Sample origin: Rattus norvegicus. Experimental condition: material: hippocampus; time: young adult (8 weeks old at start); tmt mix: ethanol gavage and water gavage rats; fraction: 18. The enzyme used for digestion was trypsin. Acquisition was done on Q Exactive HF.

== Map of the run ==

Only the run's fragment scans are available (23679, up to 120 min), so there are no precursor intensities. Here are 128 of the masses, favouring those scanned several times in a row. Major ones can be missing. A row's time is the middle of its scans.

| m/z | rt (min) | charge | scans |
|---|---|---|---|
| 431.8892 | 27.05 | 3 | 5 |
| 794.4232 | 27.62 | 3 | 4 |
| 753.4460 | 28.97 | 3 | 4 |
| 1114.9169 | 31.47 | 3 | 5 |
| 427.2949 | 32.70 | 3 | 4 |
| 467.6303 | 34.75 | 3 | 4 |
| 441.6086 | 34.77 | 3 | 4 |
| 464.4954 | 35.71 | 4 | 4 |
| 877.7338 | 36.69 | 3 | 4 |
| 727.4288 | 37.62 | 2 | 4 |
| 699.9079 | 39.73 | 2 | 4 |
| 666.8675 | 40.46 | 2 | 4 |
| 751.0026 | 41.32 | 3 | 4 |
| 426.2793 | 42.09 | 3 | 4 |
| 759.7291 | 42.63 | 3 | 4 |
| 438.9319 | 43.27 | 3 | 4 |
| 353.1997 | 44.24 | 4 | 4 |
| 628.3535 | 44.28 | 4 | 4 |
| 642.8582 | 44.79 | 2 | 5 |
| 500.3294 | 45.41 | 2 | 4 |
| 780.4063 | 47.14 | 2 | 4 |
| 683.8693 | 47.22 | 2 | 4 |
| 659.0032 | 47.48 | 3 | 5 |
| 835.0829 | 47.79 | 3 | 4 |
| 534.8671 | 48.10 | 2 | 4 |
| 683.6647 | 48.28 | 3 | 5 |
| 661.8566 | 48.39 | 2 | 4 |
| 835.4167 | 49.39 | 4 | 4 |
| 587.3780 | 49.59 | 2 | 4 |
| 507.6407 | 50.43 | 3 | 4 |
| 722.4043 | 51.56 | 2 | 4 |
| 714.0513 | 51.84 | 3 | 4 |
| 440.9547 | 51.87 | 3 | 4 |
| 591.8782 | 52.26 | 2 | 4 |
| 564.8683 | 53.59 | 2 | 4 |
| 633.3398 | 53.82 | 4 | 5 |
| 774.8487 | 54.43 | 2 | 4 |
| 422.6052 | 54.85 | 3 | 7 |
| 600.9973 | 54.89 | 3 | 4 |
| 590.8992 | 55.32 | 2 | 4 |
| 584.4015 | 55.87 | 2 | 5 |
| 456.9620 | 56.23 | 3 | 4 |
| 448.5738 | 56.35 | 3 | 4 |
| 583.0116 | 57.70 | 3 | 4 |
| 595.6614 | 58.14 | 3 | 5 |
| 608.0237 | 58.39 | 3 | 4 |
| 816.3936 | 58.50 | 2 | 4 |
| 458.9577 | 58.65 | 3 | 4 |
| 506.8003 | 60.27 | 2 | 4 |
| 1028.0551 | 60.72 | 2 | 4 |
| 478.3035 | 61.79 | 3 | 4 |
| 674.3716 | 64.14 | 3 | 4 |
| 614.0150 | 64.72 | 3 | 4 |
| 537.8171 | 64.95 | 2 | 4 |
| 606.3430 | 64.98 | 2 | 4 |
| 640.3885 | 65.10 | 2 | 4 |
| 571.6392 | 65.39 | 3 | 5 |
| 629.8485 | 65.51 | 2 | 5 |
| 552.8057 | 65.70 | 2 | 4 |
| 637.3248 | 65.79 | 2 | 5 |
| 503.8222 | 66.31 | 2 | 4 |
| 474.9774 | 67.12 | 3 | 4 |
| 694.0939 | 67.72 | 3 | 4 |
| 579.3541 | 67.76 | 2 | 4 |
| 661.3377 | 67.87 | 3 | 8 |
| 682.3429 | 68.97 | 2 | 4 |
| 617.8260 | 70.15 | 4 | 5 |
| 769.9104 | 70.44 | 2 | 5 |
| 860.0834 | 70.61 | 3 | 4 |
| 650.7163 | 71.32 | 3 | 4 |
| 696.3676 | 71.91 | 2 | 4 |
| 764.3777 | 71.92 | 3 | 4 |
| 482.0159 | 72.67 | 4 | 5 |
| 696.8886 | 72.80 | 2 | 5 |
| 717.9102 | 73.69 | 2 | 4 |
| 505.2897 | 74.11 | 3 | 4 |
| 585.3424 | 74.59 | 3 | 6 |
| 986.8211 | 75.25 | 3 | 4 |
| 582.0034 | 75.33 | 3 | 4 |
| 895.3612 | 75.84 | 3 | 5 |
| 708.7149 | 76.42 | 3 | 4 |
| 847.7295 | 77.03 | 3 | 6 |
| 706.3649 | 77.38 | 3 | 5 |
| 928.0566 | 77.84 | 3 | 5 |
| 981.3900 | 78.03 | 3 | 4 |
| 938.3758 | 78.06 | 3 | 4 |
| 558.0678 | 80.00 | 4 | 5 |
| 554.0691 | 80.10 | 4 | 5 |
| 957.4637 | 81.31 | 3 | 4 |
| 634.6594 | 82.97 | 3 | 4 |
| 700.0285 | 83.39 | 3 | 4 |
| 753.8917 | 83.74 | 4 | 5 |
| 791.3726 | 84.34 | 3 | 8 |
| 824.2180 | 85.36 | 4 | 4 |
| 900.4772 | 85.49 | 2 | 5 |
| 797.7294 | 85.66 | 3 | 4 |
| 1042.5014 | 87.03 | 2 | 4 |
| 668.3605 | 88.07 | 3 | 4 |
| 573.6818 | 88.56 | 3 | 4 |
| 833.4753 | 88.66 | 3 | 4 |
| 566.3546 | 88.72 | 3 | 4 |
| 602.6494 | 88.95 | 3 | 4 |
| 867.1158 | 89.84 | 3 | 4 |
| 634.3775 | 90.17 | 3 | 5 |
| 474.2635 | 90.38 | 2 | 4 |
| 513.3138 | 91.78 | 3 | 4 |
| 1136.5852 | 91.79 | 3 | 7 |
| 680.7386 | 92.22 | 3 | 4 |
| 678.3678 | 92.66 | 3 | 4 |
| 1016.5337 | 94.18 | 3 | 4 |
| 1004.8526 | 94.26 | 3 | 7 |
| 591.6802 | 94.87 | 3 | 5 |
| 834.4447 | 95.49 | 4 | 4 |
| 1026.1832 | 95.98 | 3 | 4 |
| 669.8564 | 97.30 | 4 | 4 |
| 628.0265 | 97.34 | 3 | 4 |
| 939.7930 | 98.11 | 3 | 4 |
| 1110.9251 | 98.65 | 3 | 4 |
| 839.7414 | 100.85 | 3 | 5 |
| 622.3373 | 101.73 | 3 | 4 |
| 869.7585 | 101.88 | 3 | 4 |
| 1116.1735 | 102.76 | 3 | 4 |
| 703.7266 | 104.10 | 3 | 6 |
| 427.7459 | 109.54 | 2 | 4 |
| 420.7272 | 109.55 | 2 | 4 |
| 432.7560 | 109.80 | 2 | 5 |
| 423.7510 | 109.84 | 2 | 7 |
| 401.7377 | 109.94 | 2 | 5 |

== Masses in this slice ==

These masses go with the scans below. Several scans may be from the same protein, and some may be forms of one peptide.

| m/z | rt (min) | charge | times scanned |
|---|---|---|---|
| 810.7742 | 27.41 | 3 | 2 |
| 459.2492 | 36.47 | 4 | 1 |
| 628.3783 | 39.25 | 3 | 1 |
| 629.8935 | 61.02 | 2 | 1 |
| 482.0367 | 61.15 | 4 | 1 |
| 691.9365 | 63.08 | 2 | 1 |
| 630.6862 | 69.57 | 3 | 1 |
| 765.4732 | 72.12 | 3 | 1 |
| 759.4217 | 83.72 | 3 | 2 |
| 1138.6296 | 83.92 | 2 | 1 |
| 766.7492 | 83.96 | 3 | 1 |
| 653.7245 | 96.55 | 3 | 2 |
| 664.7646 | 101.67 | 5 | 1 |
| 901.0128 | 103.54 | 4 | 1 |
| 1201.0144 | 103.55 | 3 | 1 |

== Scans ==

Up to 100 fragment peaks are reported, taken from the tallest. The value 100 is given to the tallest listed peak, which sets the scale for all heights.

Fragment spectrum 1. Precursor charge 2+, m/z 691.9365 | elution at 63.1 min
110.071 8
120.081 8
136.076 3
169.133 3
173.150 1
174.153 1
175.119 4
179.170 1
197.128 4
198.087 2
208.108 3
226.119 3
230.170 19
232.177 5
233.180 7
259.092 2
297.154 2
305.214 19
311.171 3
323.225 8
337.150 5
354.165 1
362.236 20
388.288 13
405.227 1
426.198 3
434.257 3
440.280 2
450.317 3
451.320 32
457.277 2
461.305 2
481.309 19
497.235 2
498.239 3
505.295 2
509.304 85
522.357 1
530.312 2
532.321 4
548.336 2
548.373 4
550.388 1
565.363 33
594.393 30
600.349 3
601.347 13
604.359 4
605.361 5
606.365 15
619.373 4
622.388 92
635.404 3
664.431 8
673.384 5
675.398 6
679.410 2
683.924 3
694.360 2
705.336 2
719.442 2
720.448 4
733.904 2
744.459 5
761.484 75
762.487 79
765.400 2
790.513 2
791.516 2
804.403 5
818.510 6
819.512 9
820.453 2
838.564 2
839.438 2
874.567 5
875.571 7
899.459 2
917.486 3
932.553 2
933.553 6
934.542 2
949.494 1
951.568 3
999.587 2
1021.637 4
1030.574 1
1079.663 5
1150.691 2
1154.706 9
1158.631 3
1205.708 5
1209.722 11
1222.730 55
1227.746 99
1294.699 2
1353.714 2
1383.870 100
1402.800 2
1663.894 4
Ion assignments: 120.081 (Imm-F); 305.214 (cleaved tag); 311.171 (PVN internal); 362.236 (b1); 451.320 (y1); 457.277 (FIPV internal); 481.309 (a2); 509.304 (b2); 548.336 (y2-NH3); 565.363 (y2); 594.393 (a3); 622.388 (b3); 664.431 (y3); 719.442 (b4); 744.459 (y4-NH3); 761.484 (y4); 790.513 (a5); 818.510 (b5); 874.567 (y5); 932.553 (b6); 1021.637 (y6)
Ranked matches:
- (+304.21)-GFIPVNK(+304.21)	0.99
Source protein: Apoptosis-inducing factor 3 (Aifm3, D3ZF03)

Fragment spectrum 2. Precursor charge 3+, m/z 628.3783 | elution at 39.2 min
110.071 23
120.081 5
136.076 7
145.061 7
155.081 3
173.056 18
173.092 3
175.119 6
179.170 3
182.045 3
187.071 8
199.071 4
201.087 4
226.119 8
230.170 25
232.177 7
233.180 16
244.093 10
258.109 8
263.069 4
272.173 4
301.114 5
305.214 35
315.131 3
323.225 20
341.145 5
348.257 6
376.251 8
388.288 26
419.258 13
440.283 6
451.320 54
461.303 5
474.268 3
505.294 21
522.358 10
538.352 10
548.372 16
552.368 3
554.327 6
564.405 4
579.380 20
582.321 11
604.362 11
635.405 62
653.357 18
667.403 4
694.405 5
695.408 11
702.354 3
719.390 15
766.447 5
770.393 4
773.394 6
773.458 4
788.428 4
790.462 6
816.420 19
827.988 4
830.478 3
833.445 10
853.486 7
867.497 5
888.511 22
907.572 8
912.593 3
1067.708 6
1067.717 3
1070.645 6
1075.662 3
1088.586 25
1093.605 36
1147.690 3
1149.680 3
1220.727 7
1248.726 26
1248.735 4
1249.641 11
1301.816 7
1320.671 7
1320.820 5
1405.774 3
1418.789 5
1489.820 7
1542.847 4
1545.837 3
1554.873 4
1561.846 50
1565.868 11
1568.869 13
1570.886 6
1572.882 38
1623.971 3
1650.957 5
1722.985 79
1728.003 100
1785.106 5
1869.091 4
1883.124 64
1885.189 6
Ion assignments: 136.076 (Imm-Y); 305.214 (cleaved tag); 419.258 (b1); 451.320 (y1); 538.352 (y2); 554.327 (a2); 582.321 (b2); 635.405 (y3); 653.357 (b3); 788.428 (a4); 816.420 (b4); 1067.708 (y4); 1220.727 (a5); 1248.726 (b5); 1301.816 (y6); 1883.124 (parent)
Ranked matches:
- (+304.21)-NYAYK(+304.21)PSK(+304.21)	0.99
Source protein: Importin N-terminal domain-containing protein (Ipo11, A0ABK0LEZ4)

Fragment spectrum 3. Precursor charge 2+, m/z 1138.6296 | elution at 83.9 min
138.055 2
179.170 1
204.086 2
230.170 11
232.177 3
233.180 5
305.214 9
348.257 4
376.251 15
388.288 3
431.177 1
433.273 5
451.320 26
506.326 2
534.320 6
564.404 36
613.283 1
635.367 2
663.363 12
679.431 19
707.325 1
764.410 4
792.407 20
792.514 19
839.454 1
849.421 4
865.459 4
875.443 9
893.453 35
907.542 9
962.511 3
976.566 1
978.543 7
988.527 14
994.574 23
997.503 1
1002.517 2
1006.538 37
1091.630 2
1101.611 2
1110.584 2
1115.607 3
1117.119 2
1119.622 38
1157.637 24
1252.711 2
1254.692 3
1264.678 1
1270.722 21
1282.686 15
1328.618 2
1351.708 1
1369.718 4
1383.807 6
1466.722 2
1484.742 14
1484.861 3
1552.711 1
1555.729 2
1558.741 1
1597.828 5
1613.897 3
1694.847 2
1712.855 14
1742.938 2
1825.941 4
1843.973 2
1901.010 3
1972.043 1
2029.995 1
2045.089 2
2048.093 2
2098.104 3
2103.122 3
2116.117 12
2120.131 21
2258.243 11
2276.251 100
Ion assignments: 305.214 (cleaved tag); 348.257 (a1); 376.251 (b1); 431.177 (SDID internal); 433.273 (b2); 451.320 (y1); 506.326 (a3); 534.320 (b3); 564.404 (y2); 635.367 (a4); 663.363 (b4); 679.431 (y3); 764.410 (a5); 792.407 (b5); 792.514 (y4); 865.459 (a6); 875.443 (b6-H2O); 893.453 (b6); 907.542 (y5); 976.566 (y6-H2O); 978.543 (a7); 988.527 (b7-H2O); 994.574 (y6); 1006.538 (b7); 1091.630 (a8); 1101.611 (b8-H2O); 1119.622 (b8); 1157.637 (y7); 1252.711 (y8-H2O); 1254.692 (a9); 1264.678 (b9-H2O); 1270.722 (y8); 1282.686 (b9); 1351.708 (b10-H2O); 1369.718 (b10); 1383.807 (y9); 1466.722 (b11-H2O); 1484.742 (b11); 1484.861 (y10); 1597.828 (b12); 1613.897 (y11); 1694.847 (b13-H2O); 1712.855 (b13); 1742.938 (y12); 1825.941 (b14); 1843.973 (y13); 1901.010 (y14); 2276.251 (parent)
Ranked matches:
- (+304.21)-AGTEETILYSDIDLK(+304.21)	0.99
Source protein: Omega-amidase NIT2 (Nit2, Q497B0)

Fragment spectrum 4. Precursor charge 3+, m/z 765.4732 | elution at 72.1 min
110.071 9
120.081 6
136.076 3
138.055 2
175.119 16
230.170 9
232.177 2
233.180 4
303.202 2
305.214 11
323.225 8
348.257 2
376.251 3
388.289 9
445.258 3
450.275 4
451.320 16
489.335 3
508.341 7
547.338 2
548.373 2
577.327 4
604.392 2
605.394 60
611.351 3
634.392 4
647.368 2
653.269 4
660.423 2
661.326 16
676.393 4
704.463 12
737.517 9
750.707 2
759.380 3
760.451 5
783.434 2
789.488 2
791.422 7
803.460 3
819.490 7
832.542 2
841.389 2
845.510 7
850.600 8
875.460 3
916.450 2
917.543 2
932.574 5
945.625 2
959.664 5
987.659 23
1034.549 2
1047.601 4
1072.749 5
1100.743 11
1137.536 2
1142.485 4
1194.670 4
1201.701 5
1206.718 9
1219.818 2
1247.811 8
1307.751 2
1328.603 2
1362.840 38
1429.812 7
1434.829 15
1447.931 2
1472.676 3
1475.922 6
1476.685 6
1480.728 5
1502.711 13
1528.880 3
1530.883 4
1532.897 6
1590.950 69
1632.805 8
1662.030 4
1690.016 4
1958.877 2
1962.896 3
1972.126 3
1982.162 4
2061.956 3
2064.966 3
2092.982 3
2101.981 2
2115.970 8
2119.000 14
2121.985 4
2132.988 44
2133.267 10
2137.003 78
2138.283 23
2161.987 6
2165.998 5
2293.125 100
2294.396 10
Ion assignments: 110.071 (Imm-H); 120.081 (Imm-F); 303.202 (y3^2+); 305.214 (cleaved tag); 451.320 (y1); 508.341 (y2); 605.394 (y3); 704.463 (y4); 737.517 (b1); 819.490 (y5); 845.510 (b9^2+); 850.600 (b2); 932.574 (y6); 959.664 (a3); 987.659 (b3); 1047.601 (y7); 1072.749 (a4); 1100.743 (b4); 1194.670 (y8); 1219.818 (a5); 1247.811 (b5); 1307.751 (y9); 1362.840 (b6); 1447.931 (a7); 1475.922 (b7); 1590.950 (b8); 1662.030 (a9); 1690.016 (b9); 2294.396 (parent)
Ranked matches:
- (+304.21)-K(+304.21)IHLFDIDVPGK(+304.21)	0.99
Source protein: Omega-amidase NIT2 (Nit2, Q497B0)

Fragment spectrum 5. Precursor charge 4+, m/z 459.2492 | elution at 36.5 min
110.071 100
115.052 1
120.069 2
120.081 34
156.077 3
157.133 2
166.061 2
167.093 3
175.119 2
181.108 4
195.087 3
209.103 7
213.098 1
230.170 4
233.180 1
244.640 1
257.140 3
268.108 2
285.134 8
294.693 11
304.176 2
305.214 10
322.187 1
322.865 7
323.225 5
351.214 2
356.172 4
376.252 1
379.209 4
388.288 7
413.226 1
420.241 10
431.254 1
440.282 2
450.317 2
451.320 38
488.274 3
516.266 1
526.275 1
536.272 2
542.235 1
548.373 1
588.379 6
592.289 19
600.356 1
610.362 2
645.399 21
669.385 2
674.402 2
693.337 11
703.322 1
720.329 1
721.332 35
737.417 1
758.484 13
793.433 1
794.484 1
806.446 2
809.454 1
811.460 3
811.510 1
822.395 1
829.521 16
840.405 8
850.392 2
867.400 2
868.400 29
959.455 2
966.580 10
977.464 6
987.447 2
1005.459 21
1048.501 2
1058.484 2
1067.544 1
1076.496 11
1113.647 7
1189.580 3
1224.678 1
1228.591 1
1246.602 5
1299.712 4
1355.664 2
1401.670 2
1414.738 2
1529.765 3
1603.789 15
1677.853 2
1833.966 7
Ion assignments: 110.071 (Imm-H); 120.081 (Imm-F); 167.093 (GH-CO internal); 181.108 (HA-CO internal); 195.087 (GH internal); 209.103 (HA internal); 257.140 (FH-CO internal); 285.134 (FH internal); 294.693 (y2^2+); 305.214 (cleaved tag); 322.187 (HAL internal); 322.865 (y6^3+); 356.172 (FHA internal); 379.209 (HALG internal); 420.241 (b1); 451.320 (y1); 588.379 (y2); 592.289 (b3); 645.399 (y3); 693.337 (a4); 703.322 (b4-H2O); 721.332 (b4); 758.484 (y4); 829.521 (y5); 840.405 (a5); 850.392 (b5-H2O); 868.400 (b5); 966.580 (y6); 977.464 (a6); 987.447 (b6-H2O); 1005.459 (b6); 1048.501 (a7); 1058.484 (b7-H2O); 1076.496 (b7); 1113.647 (y7); 1189.580 (b8); 1224.678 (y8-H2O); 1228.591 (b9-H2O); 1246.602 (b9); 1299.712 (y9); 1414.738 (y10); 1833.966 (parent)
Ranked matches:
- (+304.21)-DN(+0.98)GEFHALGHK(+304.21)	0.98
Source protein: Apoptosis-inducing factor 3 (Aifm3, D3ZF03)

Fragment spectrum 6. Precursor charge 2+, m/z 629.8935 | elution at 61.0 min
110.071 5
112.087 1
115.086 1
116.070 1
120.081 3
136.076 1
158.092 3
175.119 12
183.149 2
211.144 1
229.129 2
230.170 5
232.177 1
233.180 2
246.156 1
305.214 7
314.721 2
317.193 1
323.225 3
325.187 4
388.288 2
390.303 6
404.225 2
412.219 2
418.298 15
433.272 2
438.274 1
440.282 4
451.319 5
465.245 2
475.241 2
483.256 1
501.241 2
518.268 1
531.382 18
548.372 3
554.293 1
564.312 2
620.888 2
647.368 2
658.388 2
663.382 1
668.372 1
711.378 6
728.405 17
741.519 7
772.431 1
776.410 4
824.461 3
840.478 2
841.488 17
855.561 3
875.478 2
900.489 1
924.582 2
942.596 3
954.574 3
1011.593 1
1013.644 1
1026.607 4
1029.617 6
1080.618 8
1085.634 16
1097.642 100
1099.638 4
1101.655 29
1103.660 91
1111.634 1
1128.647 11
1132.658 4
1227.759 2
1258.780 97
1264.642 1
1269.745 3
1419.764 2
Ion assignments: 112.087 (Imm-R-NH3); 158.092 (y1-NH3); 175.119 (y1); 229.129 (y2-NH3); 246.156 (y2); 305.214 (cleaved tag); 317.193 (y3); 325.187 (PLN internal); 390.303 (a1); 404.225 (y4); 412.219 (PLNS internal); 418.298 (b1); 438.274 (LPLN internal); 483.256 (PLNSA internal); 501.241 (y5-NH3); 518.268 (y5); 531.382 (b2); 554.293 (PLNSAA internal); 620.888 (parent-H2O^2+); 711.378 (y7-NH3); 728.405 (y7); 741.519 (b4); 824.461 (y8-NH3); 841.488 (y8); 855.561 (b5); 924.582 (b6-H2O); 942.596 (b6); 1258.780 (parent)
Ranked matches:
- (+304.21)-ILPLNSAAR	0.99
Source protein: Transmembrane protein 150C (Tmem150c, B5DFH9)

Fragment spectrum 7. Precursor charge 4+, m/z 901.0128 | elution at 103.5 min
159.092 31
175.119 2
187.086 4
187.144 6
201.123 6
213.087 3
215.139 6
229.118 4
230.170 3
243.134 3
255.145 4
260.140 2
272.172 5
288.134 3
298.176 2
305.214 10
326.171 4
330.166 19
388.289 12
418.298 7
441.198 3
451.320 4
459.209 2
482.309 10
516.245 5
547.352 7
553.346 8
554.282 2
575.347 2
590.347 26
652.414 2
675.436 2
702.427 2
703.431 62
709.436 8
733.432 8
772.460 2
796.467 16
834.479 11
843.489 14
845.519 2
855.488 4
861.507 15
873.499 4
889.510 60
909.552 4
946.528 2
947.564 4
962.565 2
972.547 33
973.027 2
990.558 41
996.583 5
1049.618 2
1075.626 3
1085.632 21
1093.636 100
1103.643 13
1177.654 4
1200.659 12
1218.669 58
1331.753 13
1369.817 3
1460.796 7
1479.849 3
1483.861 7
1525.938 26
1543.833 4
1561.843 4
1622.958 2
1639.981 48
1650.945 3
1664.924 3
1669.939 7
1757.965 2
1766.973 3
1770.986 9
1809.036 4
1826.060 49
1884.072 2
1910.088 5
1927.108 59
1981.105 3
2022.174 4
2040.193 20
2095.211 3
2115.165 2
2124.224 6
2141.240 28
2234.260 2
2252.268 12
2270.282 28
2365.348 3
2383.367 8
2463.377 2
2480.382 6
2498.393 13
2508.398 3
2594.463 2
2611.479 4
Ion assignments: 159.092 (Imm-W); 175.119 (y1); 187.144 (TL-CO internal); 201.123 (SL internal); 215.139 (TL internal); 229.118 (DL internal); 243.134 (IE internal); 255.145 (y2-NH3); 260.140 (WT-CO internal); 272.172 (y2); 288.134 (WT internal); 298.176 (PSL internal); 305.214 (cleaved tag); 330.166 (TLD internal); 418.298 (b1); 459.209 (DIET internal); 482.309 (y4); 516.245 (DLWT internal); 547.352 (NK(+304.21) internal); 553.346 (y5); 590.347 (b3); 652.414 (y6); 675.436 (a4); 703.431 (b4); 709.436 (y7); 733.432 (WNK(+304.21) internal); 796.467 (y8); 834.479 (TWNK(+304.21) internal); 889.510 (b5); 909.552 (y9); 962.565 (a6); 972.547 (b6-H2O); 990.558 (b6); 996.583 (y10); 1075.626 (y11-H2O); 1085.632 (b7-H2O); 1093.636 (y11); 1103.643 (b7); 1200.659 (b8-H2O); 1218.669 (b8); 1331.753 (b9); 1460.796 (b10); 1525.938 (y12); 1543.833 (b11-H2O); 1561.843 (b11); 1622.958 (y13-NH3); 1639.981 (y13); 1757.965 (b13-H2O); 1809.036 (y14-NH3); 1826.060 (y14); 1910.088 (y15-NH3); 1927.108 (y15); 2022.174 (y16-H2O); 2040.193 (y16); 2124.224 (y17-NH3); 2141.240 (y17); 2252.268 (y18-H2O); 2270.282 (y18); 2365.348 (y19-H2O); 2383.367 (y19); 2480.382 (y20-H2O); 2498.393 (y20); 2508.398 (b16); 2594.463 (y21-NH3); 2611.479 (y21)
Ranked matches:
- (+304.21)-LGDLWTLDIETLTWNK(+304.21)PSLSGVAPLPR	0.99
Source protein: Host cell factor 1 (Hcfc1, D3ZN95)

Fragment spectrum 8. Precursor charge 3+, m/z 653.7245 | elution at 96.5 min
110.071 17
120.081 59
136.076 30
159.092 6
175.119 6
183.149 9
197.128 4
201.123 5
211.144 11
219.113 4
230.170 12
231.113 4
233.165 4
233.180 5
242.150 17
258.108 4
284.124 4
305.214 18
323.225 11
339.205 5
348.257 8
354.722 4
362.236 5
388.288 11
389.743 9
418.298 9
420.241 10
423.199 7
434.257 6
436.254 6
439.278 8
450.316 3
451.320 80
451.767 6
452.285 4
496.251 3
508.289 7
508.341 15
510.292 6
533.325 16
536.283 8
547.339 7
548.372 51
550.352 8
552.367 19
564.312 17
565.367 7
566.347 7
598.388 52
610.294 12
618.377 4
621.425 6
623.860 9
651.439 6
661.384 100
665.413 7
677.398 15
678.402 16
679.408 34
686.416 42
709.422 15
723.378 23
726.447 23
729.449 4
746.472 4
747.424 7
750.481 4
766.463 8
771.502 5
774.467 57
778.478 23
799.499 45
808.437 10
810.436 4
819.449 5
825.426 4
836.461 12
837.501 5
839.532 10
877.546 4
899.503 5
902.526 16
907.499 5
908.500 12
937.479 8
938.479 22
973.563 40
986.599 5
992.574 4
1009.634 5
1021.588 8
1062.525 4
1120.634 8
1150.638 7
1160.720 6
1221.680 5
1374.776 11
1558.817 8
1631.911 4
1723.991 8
Ion assignments: 120.081 (Imm-F); 305.214 (cleaved tag); 420.241 (b1); 451.320 (y1); 533.325 (b2); 536.283 (FLQF internal); 598.388 (y2); 661.384 (b3); 709.422 (y3-NH3); 726.447 (y3); 746.472 (a4); 774.467 (b4); 839.532 (y4); 902.526 (b5); 973.563 (b6); 986.599 (y5); 1120.634 (b7)
Ranked matches:
- (+304.21)-DLQLQAFLQFK(+304.21)	0.99
Source protein: Rho guanine nucleotide exchange factor 37 (Arhgef37, A1IGU3)
Likely co-fragmented peptide: (+304.21)-MQLMELAILNGTYR, charge 3, m/z 653.02; its peaks: 175.119 (y1); 496.251 (y4); 564.312 (b2); 610.294 (y5); 677.398 (b3); 723.378 (y6); 808.437 (b4); 836.461 (y7); 907.499 (y8); 937.479 (b5)

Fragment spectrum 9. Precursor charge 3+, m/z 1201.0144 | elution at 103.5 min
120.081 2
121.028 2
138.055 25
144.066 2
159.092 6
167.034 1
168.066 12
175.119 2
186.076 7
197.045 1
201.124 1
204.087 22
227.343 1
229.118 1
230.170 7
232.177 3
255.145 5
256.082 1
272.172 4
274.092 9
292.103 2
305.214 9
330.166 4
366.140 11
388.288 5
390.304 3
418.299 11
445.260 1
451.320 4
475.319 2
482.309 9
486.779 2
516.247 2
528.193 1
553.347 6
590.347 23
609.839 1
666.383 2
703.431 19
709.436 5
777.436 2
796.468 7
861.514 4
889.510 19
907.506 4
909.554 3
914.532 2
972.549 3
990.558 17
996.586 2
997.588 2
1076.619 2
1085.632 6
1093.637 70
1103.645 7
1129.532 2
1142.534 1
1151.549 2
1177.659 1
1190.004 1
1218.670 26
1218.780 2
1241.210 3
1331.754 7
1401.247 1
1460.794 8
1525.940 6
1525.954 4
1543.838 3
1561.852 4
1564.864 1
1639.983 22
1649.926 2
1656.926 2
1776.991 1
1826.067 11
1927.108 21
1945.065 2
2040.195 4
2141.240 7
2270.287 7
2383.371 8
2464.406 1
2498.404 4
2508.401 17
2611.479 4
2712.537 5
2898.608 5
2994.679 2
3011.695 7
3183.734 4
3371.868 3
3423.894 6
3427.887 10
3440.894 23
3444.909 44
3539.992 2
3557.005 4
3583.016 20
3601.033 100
The same neutral mass as scan 7, at another charge and at about the same time. The peaks in common include scan 7's y14, y15, y16, y17, y18, y19, y20 and y21.
Ion assignments: 159.092 (Imm-W); 175.119 (y1); 201.124 (SL internal); 229.118 (DL internal); 255.145 (y2-NH3); 272.172 (y2); 305.214 (cleaved tag); 330.166 (TLD internal); 390.304 (a1); 418.299 (b1); 475.319 (b2); 482.309 (y4); 516.247 (DLWT internal); 553.347 (y5); 590.347 (b3); 703.431 (b4); 709.436 (y7); 796.468 (y8); 861.514 (a5); 889.510 (b5); 909.554 (y9); 972.549 (b6-H2O); 990.558 (b6); 996.586 (y10); 997.588 (y10 M+1); 1076.619 (y11-NH3); 1085.632 (b7-H2O); 1093.637 (y11); 1103.645 (b7); 1218.670 (b8); 1331.754 (b9); 1460.794 (b10); 1525.940 (y12); 1543.838 (b11-H2O); 1561.852 (b11); 1639.983 (y13); 1656.926 (b12-H2O); 1826.067 (y14); 1927.108 (y15); 2040.195 (y16); 2141.240 (y17); 2270.287 (y18); 2383.371 (y19); 2498.404 (y20); 2508.401 (b16); 2611.479 (y21); 2712.537 (y22); 2898.608 (y23); 2994.679 (y24-NH3); 3011.695 (y24); 3183.734 (y26); 3601.033 (parent)
Ranked matches:
- (+304.21)-LGDLWTLDIETLTWNK(+304.21)PSLSGVAPLPR	0.99
Source protein: Host cell factor 1 (Hcfc1, D3ZN95)

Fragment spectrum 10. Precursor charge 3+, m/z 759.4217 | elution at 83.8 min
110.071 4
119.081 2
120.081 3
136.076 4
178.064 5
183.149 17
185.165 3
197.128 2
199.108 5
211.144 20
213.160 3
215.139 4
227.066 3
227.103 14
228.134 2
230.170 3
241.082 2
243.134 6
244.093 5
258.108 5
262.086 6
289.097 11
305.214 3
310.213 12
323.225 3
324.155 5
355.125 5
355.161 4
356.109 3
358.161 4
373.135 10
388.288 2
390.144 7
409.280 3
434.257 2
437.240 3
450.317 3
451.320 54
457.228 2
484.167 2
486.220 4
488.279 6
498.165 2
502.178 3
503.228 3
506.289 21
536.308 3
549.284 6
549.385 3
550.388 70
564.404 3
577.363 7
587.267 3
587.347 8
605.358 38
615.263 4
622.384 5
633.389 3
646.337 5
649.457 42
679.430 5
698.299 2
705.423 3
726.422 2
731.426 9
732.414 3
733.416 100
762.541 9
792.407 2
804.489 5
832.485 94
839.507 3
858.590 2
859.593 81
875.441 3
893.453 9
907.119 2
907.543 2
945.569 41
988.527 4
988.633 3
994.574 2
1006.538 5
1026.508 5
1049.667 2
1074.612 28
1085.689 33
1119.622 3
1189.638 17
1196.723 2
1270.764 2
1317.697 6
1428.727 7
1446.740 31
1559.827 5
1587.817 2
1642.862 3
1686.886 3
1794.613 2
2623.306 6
The same neutral mass as scan 3, in a different charge state and at about the same time. The peaks in common include that scan's b6, b7, b8, y1, y2, y3, y5 and y6.
Ion assignments: 136.076 (Imm-Y); 305.214 (cleaved tag); 451.320 (y1); 564.404 (y2); 679.430 (y3); 792.407 (b5); 875.441 (b6-H2O); 893.453 (b6); 907.543 (y5); 988.527 (b7-H2O); 994.574 (y6); 1006.538 (b7); 1119.622 (b8)
Ranked matches:
- (+304.21)-AGTEETILYSDIDLK(+304.21)	0.90
Source protein: Omega-amidase NIT2 (Nit2, Q497B0)

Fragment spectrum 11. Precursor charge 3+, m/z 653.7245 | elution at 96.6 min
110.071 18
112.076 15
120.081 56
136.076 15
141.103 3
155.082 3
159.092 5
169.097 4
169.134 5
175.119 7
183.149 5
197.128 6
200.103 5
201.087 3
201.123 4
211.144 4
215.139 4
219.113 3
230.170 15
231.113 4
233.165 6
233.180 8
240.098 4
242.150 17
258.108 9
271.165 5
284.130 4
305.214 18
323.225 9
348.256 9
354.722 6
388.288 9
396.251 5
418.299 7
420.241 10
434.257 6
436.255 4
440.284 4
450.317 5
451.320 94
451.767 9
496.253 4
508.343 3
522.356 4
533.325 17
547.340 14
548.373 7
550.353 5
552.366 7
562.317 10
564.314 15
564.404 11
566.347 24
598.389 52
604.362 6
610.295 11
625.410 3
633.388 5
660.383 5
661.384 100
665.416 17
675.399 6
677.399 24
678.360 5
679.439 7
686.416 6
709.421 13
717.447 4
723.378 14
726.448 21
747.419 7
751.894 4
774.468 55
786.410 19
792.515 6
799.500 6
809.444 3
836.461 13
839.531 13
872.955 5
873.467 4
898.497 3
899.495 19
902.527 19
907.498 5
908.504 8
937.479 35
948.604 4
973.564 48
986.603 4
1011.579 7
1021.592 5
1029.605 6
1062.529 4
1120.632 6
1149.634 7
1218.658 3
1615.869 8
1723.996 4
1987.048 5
The same precursor as scan 8 and at about the same time. Recurring here: that scan's b5, b6, b7, y1, y2, y3, y4 and y5.
Ion assignments: 120.081 (Imm-F); 200.103 (QA internal); 219.113 (AF internal); 242.150 (LQ internal); 305.214 (cleaved tag); 420.241 (b1); 451.320 (y1); 533.325 (b2); 598.389 (y2); 633.388 (a3); 661.384 (b3); 709.421 (y3-NH3); 726.448 (y3); 774.468 (b4); 839.531 (y4); 902.527 (b5); 973.564 (b6); 986.603 (y5); 1120.632 (b7)
Ranked matches:
- (+304.21)-DLQLQAFLQFK(+304.21)	0.99
Source protein: Rho guanine nucleotide exchange factor 37 (Arhgef37, A1IGU3)
Likely co-fragmented peptide: (+304.21)-MQLMELAILNGTYR, charge 3, m/z 653.02; its peaks: 175.119 (y1); 496.253 (y4); 564.314 (b2); 610.295 (y5); 677.399 (b3); 723.378 (y6); 836.461 (y7); 907.498 (y8); 937.479 (b5); 1149.634 (y10)

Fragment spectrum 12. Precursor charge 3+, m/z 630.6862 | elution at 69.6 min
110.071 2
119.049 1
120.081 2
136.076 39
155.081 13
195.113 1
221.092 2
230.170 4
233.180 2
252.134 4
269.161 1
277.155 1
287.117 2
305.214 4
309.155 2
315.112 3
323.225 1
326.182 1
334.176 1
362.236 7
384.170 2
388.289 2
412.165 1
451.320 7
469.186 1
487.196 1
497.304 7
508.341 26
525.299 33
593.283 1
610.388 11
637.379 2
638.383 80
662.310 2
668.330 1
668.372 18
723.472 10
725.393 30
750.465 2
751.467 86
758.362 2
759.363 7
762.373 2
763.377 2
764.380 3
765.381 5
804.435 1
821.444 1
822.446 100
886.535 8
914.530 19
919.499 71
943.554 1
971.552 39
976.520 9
Ion assignments: 136.076 (Imm-Y); 155.081 (GP internal); 195.113 (PP internal); 221.092 (YG internal); 252.134 (GPP internal); 277.155 (YL internal); 305.214 (cleaved tag); 309.155 (GPPG internal); 315.112 (PGC(+57.02) internal); 334.176 (LYG internal); 362.236 (b1); 412.165 (PPGC(+57.02) internal); 451.320 (y1); 469.186 (PPGC(+57.02)G internal); 497.304 (a2); 508.341 (y2); 525.299 (b2); 610.388 (a3); 638.383 (b3); 668.372 (y3); 723.472 (a4); 725.393 (y4); 751.467 (b4); 822.446 (y5); 886.535 (a5); 914.530 (b5); 919.499 (y6); 943.554 (a6); 971.552 (b6); 976.520 (y7)
Ranked matches:
- (+304.21)-GYLLYGPPGC(+57.02)GK(+304.21)	0.99
Source protein: Mitochondrial chaperone BCS1 (Bcs1l, A6JVV4)

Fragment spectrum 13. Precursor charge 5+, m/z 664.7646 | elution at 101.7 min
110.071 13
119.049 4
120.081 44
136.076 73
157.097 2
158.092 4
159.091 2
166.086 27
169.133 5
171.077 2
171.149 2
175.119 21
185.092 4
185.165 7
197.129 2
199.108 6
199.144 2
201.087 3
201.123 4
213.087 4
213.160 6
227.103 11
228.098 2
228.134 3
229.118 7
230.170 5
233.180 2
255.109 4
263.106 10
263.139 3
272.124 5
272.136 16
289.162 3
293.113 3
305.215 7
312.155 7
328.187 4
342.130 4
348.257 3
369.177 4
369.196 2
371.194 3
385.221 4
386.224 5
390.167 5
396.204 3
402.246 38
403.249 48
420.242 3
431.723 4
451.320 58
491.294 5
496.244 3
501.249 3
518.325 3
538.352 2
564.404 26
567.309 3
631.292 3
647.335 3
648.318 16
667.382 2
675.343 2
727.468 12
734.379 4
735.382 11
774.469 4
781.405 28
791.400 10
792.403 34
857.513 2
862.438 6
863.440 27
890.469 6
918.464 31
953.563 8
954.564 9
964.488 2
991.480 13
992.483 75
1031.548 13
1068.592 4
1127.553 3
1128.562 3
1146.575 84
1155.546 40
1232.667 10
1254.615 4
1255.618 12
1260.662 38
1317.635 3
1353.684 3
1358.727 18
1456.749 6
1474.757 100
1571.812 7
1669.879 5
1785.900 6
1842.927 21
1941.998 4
Ion assignments: 110.071 (Imm-H); 120.081 (Imm-F); 136.076 (Imm-Y); 272.124 (VDG internal); 305.215 (cleaved tag); 312.155 (VDP internal); 328.187 (DLV internal); 342.130 (DPE internal); 369.177 (PVDG internal); 371.194 (VDGV internal); 390.167 (PEY internal); 420.242 (b1); 451.320 (y1); 564.404 (y2); 567.309 (b2); 727.468 (y3); 781.405 (b4); 890.469 (a5); 918.464 (b5); 953.563 (y5); 954.564 (y5 M+1); 1031.548 (b6); 1068.592 (y6); 1128.562 (b7-H2O); 1146.575 (b7); 1358.727 (b9); 1669.879 (b12)
Ranked matches:
- (+304.21)-DFVDHIDLVDPVDGVVLVDPEYLK(+304.21)	0.99
Source protein: Beta-arrestin-1 (Arrb1, P29066)

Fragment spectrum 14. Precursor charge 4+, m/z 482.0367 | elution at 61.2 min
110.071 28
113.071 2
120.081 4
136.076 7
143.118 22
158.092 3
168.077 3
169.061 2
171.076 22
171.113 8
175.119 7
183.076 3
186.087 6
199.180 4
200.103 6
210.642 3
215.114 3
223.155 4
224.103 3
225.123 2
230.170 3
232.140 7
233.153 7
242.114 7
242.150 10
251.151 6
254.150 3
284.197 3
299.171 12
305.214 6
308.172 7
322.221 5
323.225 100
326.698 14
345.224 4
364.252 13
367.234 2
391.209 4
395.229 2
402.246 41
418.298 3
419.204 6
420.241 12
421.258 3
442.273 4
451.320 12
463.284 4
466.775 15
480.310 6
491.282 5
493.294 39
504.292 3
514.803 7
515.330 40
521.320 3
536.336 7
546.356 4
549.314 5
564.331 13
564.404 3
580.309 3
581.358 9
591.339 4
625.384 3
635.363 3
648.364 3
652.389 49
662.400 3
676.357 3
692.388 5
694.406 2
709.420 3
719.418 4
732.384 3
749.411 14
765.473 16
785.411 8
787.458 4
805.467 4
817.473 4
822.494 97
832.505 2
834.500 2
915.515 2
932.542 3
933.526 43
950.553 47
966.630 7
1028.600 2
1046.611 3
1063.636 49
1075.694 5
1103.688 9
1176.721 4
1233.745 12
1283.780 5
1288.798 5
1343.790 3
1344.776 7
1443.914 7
Ion assignments: 110.071 (Imm-H); 143.118 (GI-CO internal); 158.092 (y1-NH3); 171.113 (GI internal); 175.119 (y1); 186.087 (QG internal); 200.103 (AQ internal); 215.114 (y2-NH3); 223.155 (LH-CO internal); 232.140 (y2); 242.150 (LQ internal); 251.151 (LH internal); 284.197 (GIL internal); 299.171 (QGI internal); 305.214 (cleaved tag); 308.172 (GLH internal); 326.698 (y6^2+); 345.224 (y3); 402.246 (y4); 421.258 (GLHL internal); 493.294 (b2); 515.330 (y5); 536.336 (a3); 564.331 (b3); 635.363 (y6-NH3); 652.389 (y6); 692.388 (b4); 732.384 (b5-NH3); 749.411 (b5); 765.473 (y7); 805.467 (y8-NH3); 822.494 (y8); 933.526 (y9-NH3); 950.553 (y9); 1046.611 (y10-NH3); 1063.636 (y10); 1176.721 (y11); 1233.745 (y12); 1344.776 (y13-NH3)
Ranked matches:
- (+304.21)-TSAQGILQGLHLGLGR	0.99
Source protein: Major facilitator superfamily domain-containing protein 6 (Mfsd6, A6INV8)

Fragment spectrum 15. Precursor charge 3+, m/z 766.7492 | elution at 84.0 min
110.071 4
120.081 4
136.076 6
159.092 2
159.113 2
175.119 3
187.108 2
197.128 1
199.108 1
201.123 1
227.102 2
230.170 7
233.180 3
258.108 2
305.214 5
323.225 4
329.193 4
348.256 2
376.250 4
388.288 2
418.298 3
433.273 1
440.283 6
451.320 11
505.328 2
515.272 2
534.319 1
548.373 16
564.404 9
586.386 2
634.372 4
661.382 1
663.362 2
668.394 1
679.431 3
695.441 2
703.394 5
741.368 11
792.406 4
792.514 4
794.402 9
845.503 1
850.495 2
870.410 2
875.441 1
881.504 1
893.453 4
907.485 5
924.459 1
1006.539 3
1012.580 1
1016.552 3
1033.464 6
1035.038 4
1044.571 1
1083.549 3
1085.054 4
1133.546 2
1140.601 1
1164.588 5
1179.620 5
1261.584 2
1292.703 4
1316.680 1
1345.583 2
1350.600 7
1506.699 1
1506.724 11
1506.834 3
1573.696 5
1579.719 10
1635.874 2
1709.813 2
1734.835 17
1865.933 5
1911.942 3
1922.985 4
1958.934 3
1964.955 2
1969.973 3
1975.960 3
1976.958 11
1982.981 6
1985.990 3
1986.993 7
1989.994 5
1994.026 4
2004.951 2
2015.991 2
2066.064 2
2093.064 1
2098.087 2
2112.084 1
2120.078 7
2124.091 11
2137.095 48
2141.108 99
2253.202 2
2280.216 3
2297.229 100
Against scan 3, this peptide measures about 21.98 Da heavier. The peaks in common include that scan's b4, b5, b6, b7, y1, y2, y3 and y4. Moved by the same mass: scan 3's b11 to 1506.724, b13 to 1734.835, y6 to 1016.552, y7 to 1179.620, y8 to 1292.703.
Ion assignments: 136.076 (Imm-Y); 305.214 (cleaved tag); 348.256 (a1); 376.250 (b1); 433.273 (b2); 451.320 (y1); 534.319 (b3); 564.404 (y2); 663.362 (b4); 679.431 (y3); 703.394 (y9^2+); 792.406 (b5); 792.514 (y4); 875.441 (b6-H2O); 893.453 (b6); 1006.539 (b7); 1016.552 (y6); 1179.620 (y7); 1292.703 (y8); 1506.724 (b11); 1506.834 (y10); 1635.874 (y11); 1734.835 (b13); 1922.985 (y14)
Ranked matches:
- (+304.21)-AGTEETILYSDIDLK(+304.21) with a sodium ion in place of a proton (+21.982 Da); the site is not settled	0.90
Source protein: Omega-amidase NIT2 (Nit2, Q497B0)

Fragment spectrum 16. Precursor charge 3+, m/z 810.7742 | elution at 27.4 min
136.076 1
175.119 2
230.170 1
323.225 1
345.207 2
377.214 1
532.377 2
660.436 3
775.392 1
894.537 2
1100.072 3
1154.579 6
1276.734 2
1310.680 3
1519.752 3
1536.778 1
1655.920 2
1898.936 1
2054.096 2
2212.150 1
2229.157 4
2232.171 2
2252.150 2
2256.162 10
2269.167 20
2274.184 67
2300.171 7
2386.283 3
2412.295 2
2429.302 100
Ion assignments: 136.076 (Imm-Y); 175.119 (y1); 377.214 (y3); 532.377 (b2); 660.436 (b3); 775.392 (y7); 894.537 (b5); 1154.579 (y11); 1276.734 (b8); 1310.680 (y12); 1519.752 (y14-NH3); 1536.778 (y14); 1655.920 (b12); 1898.936 (y17); 2054.096 (b16)
Ranked matches:
- K(+304.21)VQYAPERPGPQPTAETTR	0.45
- (+304.21)-KVQYAPERPGPQPTAETTR	0.45
The site of the modification is ambiguous.
Source protein: Beta-arrestin-1 (Arrb1, P29066)

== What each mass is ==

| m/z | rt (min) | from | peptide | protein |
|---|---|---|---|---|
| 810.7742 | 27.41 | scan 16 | K(+304.21)VQYAPERPGPQPTAETTR (site uncertain) | Arrb1 |
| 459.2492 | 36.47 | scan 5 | (+304.21)-DN(+0.98)GEFHALGHK(+304.21) | Aifm3 |
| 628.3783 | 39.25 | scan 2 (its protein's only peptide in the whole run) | (+304.21)-NYAYK(+304.21)PSK(+304.21) | Ipo11 (rests on one peptide) |
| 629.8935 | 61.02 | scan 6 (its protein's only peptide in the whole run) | (+304.21)-ILPLNSAAR | Tmem150c (rests on one peptide) |
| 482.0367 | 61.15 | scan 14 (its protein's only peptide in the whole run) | (+304.21)-TSAQGILQGLHLGLGR | Mfsd6 (rests on one peptide) |
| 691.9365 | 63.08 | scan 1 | (+304.21)-GFIPVNK(+304.21) | Aifm3 |
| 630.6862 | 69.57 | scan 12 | (+304.21)-GYLLYGPPGC(+57.02)GK(+304.21) | Bcs1l |
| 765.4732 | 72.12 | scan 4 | (+304.21)-K(+304.21)IHLFDIDVPGK(+304.21) | Nit2 |
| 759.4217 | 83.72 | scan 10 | (+304.21)-AGTEETILYSDIDLK(+304.21) | Nit2 |
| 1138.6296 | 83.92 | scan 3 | (+304.21)-AGTEETILYSDIDLK(+304.21) | Nit2 |
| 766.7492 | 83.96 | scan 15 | (+304.21)-AGTEETILYSDIDLK(+304.21) with a sodium ion in place of a proton (+21.982 Da); the site is not settled | Nit2 |
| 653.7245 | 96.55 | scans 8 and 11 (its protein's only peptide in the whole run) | (+304.21)-DLQLQAFLQFK(+304.21) | Arhgef37 (rests on one peptide) |
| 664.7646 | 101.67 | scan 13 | (+304.21)-DFVDHIDLVDPVDGVVLVDPEYLK(+304.21) | Arrb1 |
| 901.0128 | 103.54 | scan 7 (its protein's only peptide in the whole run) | (+304.21)-LGDLWTLDIETLTWNK(+304.21)PSLSGVAPLPR | Hcfc1 (rests on one peptide) |
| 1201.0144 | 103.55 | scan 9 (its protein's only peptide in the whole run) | (+304.21)-LGDLWTLDIETLTWNK(+304.21)PSLSGVAPLPR | Hcfc1 (rests on one peptide) |

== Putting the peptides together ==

- Scans 1 and 5: 2 peptides of Apoptosis-inducing factor 3 (Aifm3, D3ZF03). These scans cover residues 98-108 and 446-452 of its 604 residues.
- Scans 3, 4, 10 and 15: 2 peptides of Omega-amidase NIT2 (Nit2, Q497B0). These scans cover residues 112-123 and 235-249 of its 276 residues.
- Scans 13 and 16: 2 peptides of Beta-arrestin-1 (Arrb1, P29066). These scans cover residues 26-49 and 170-188 of its 418 residues.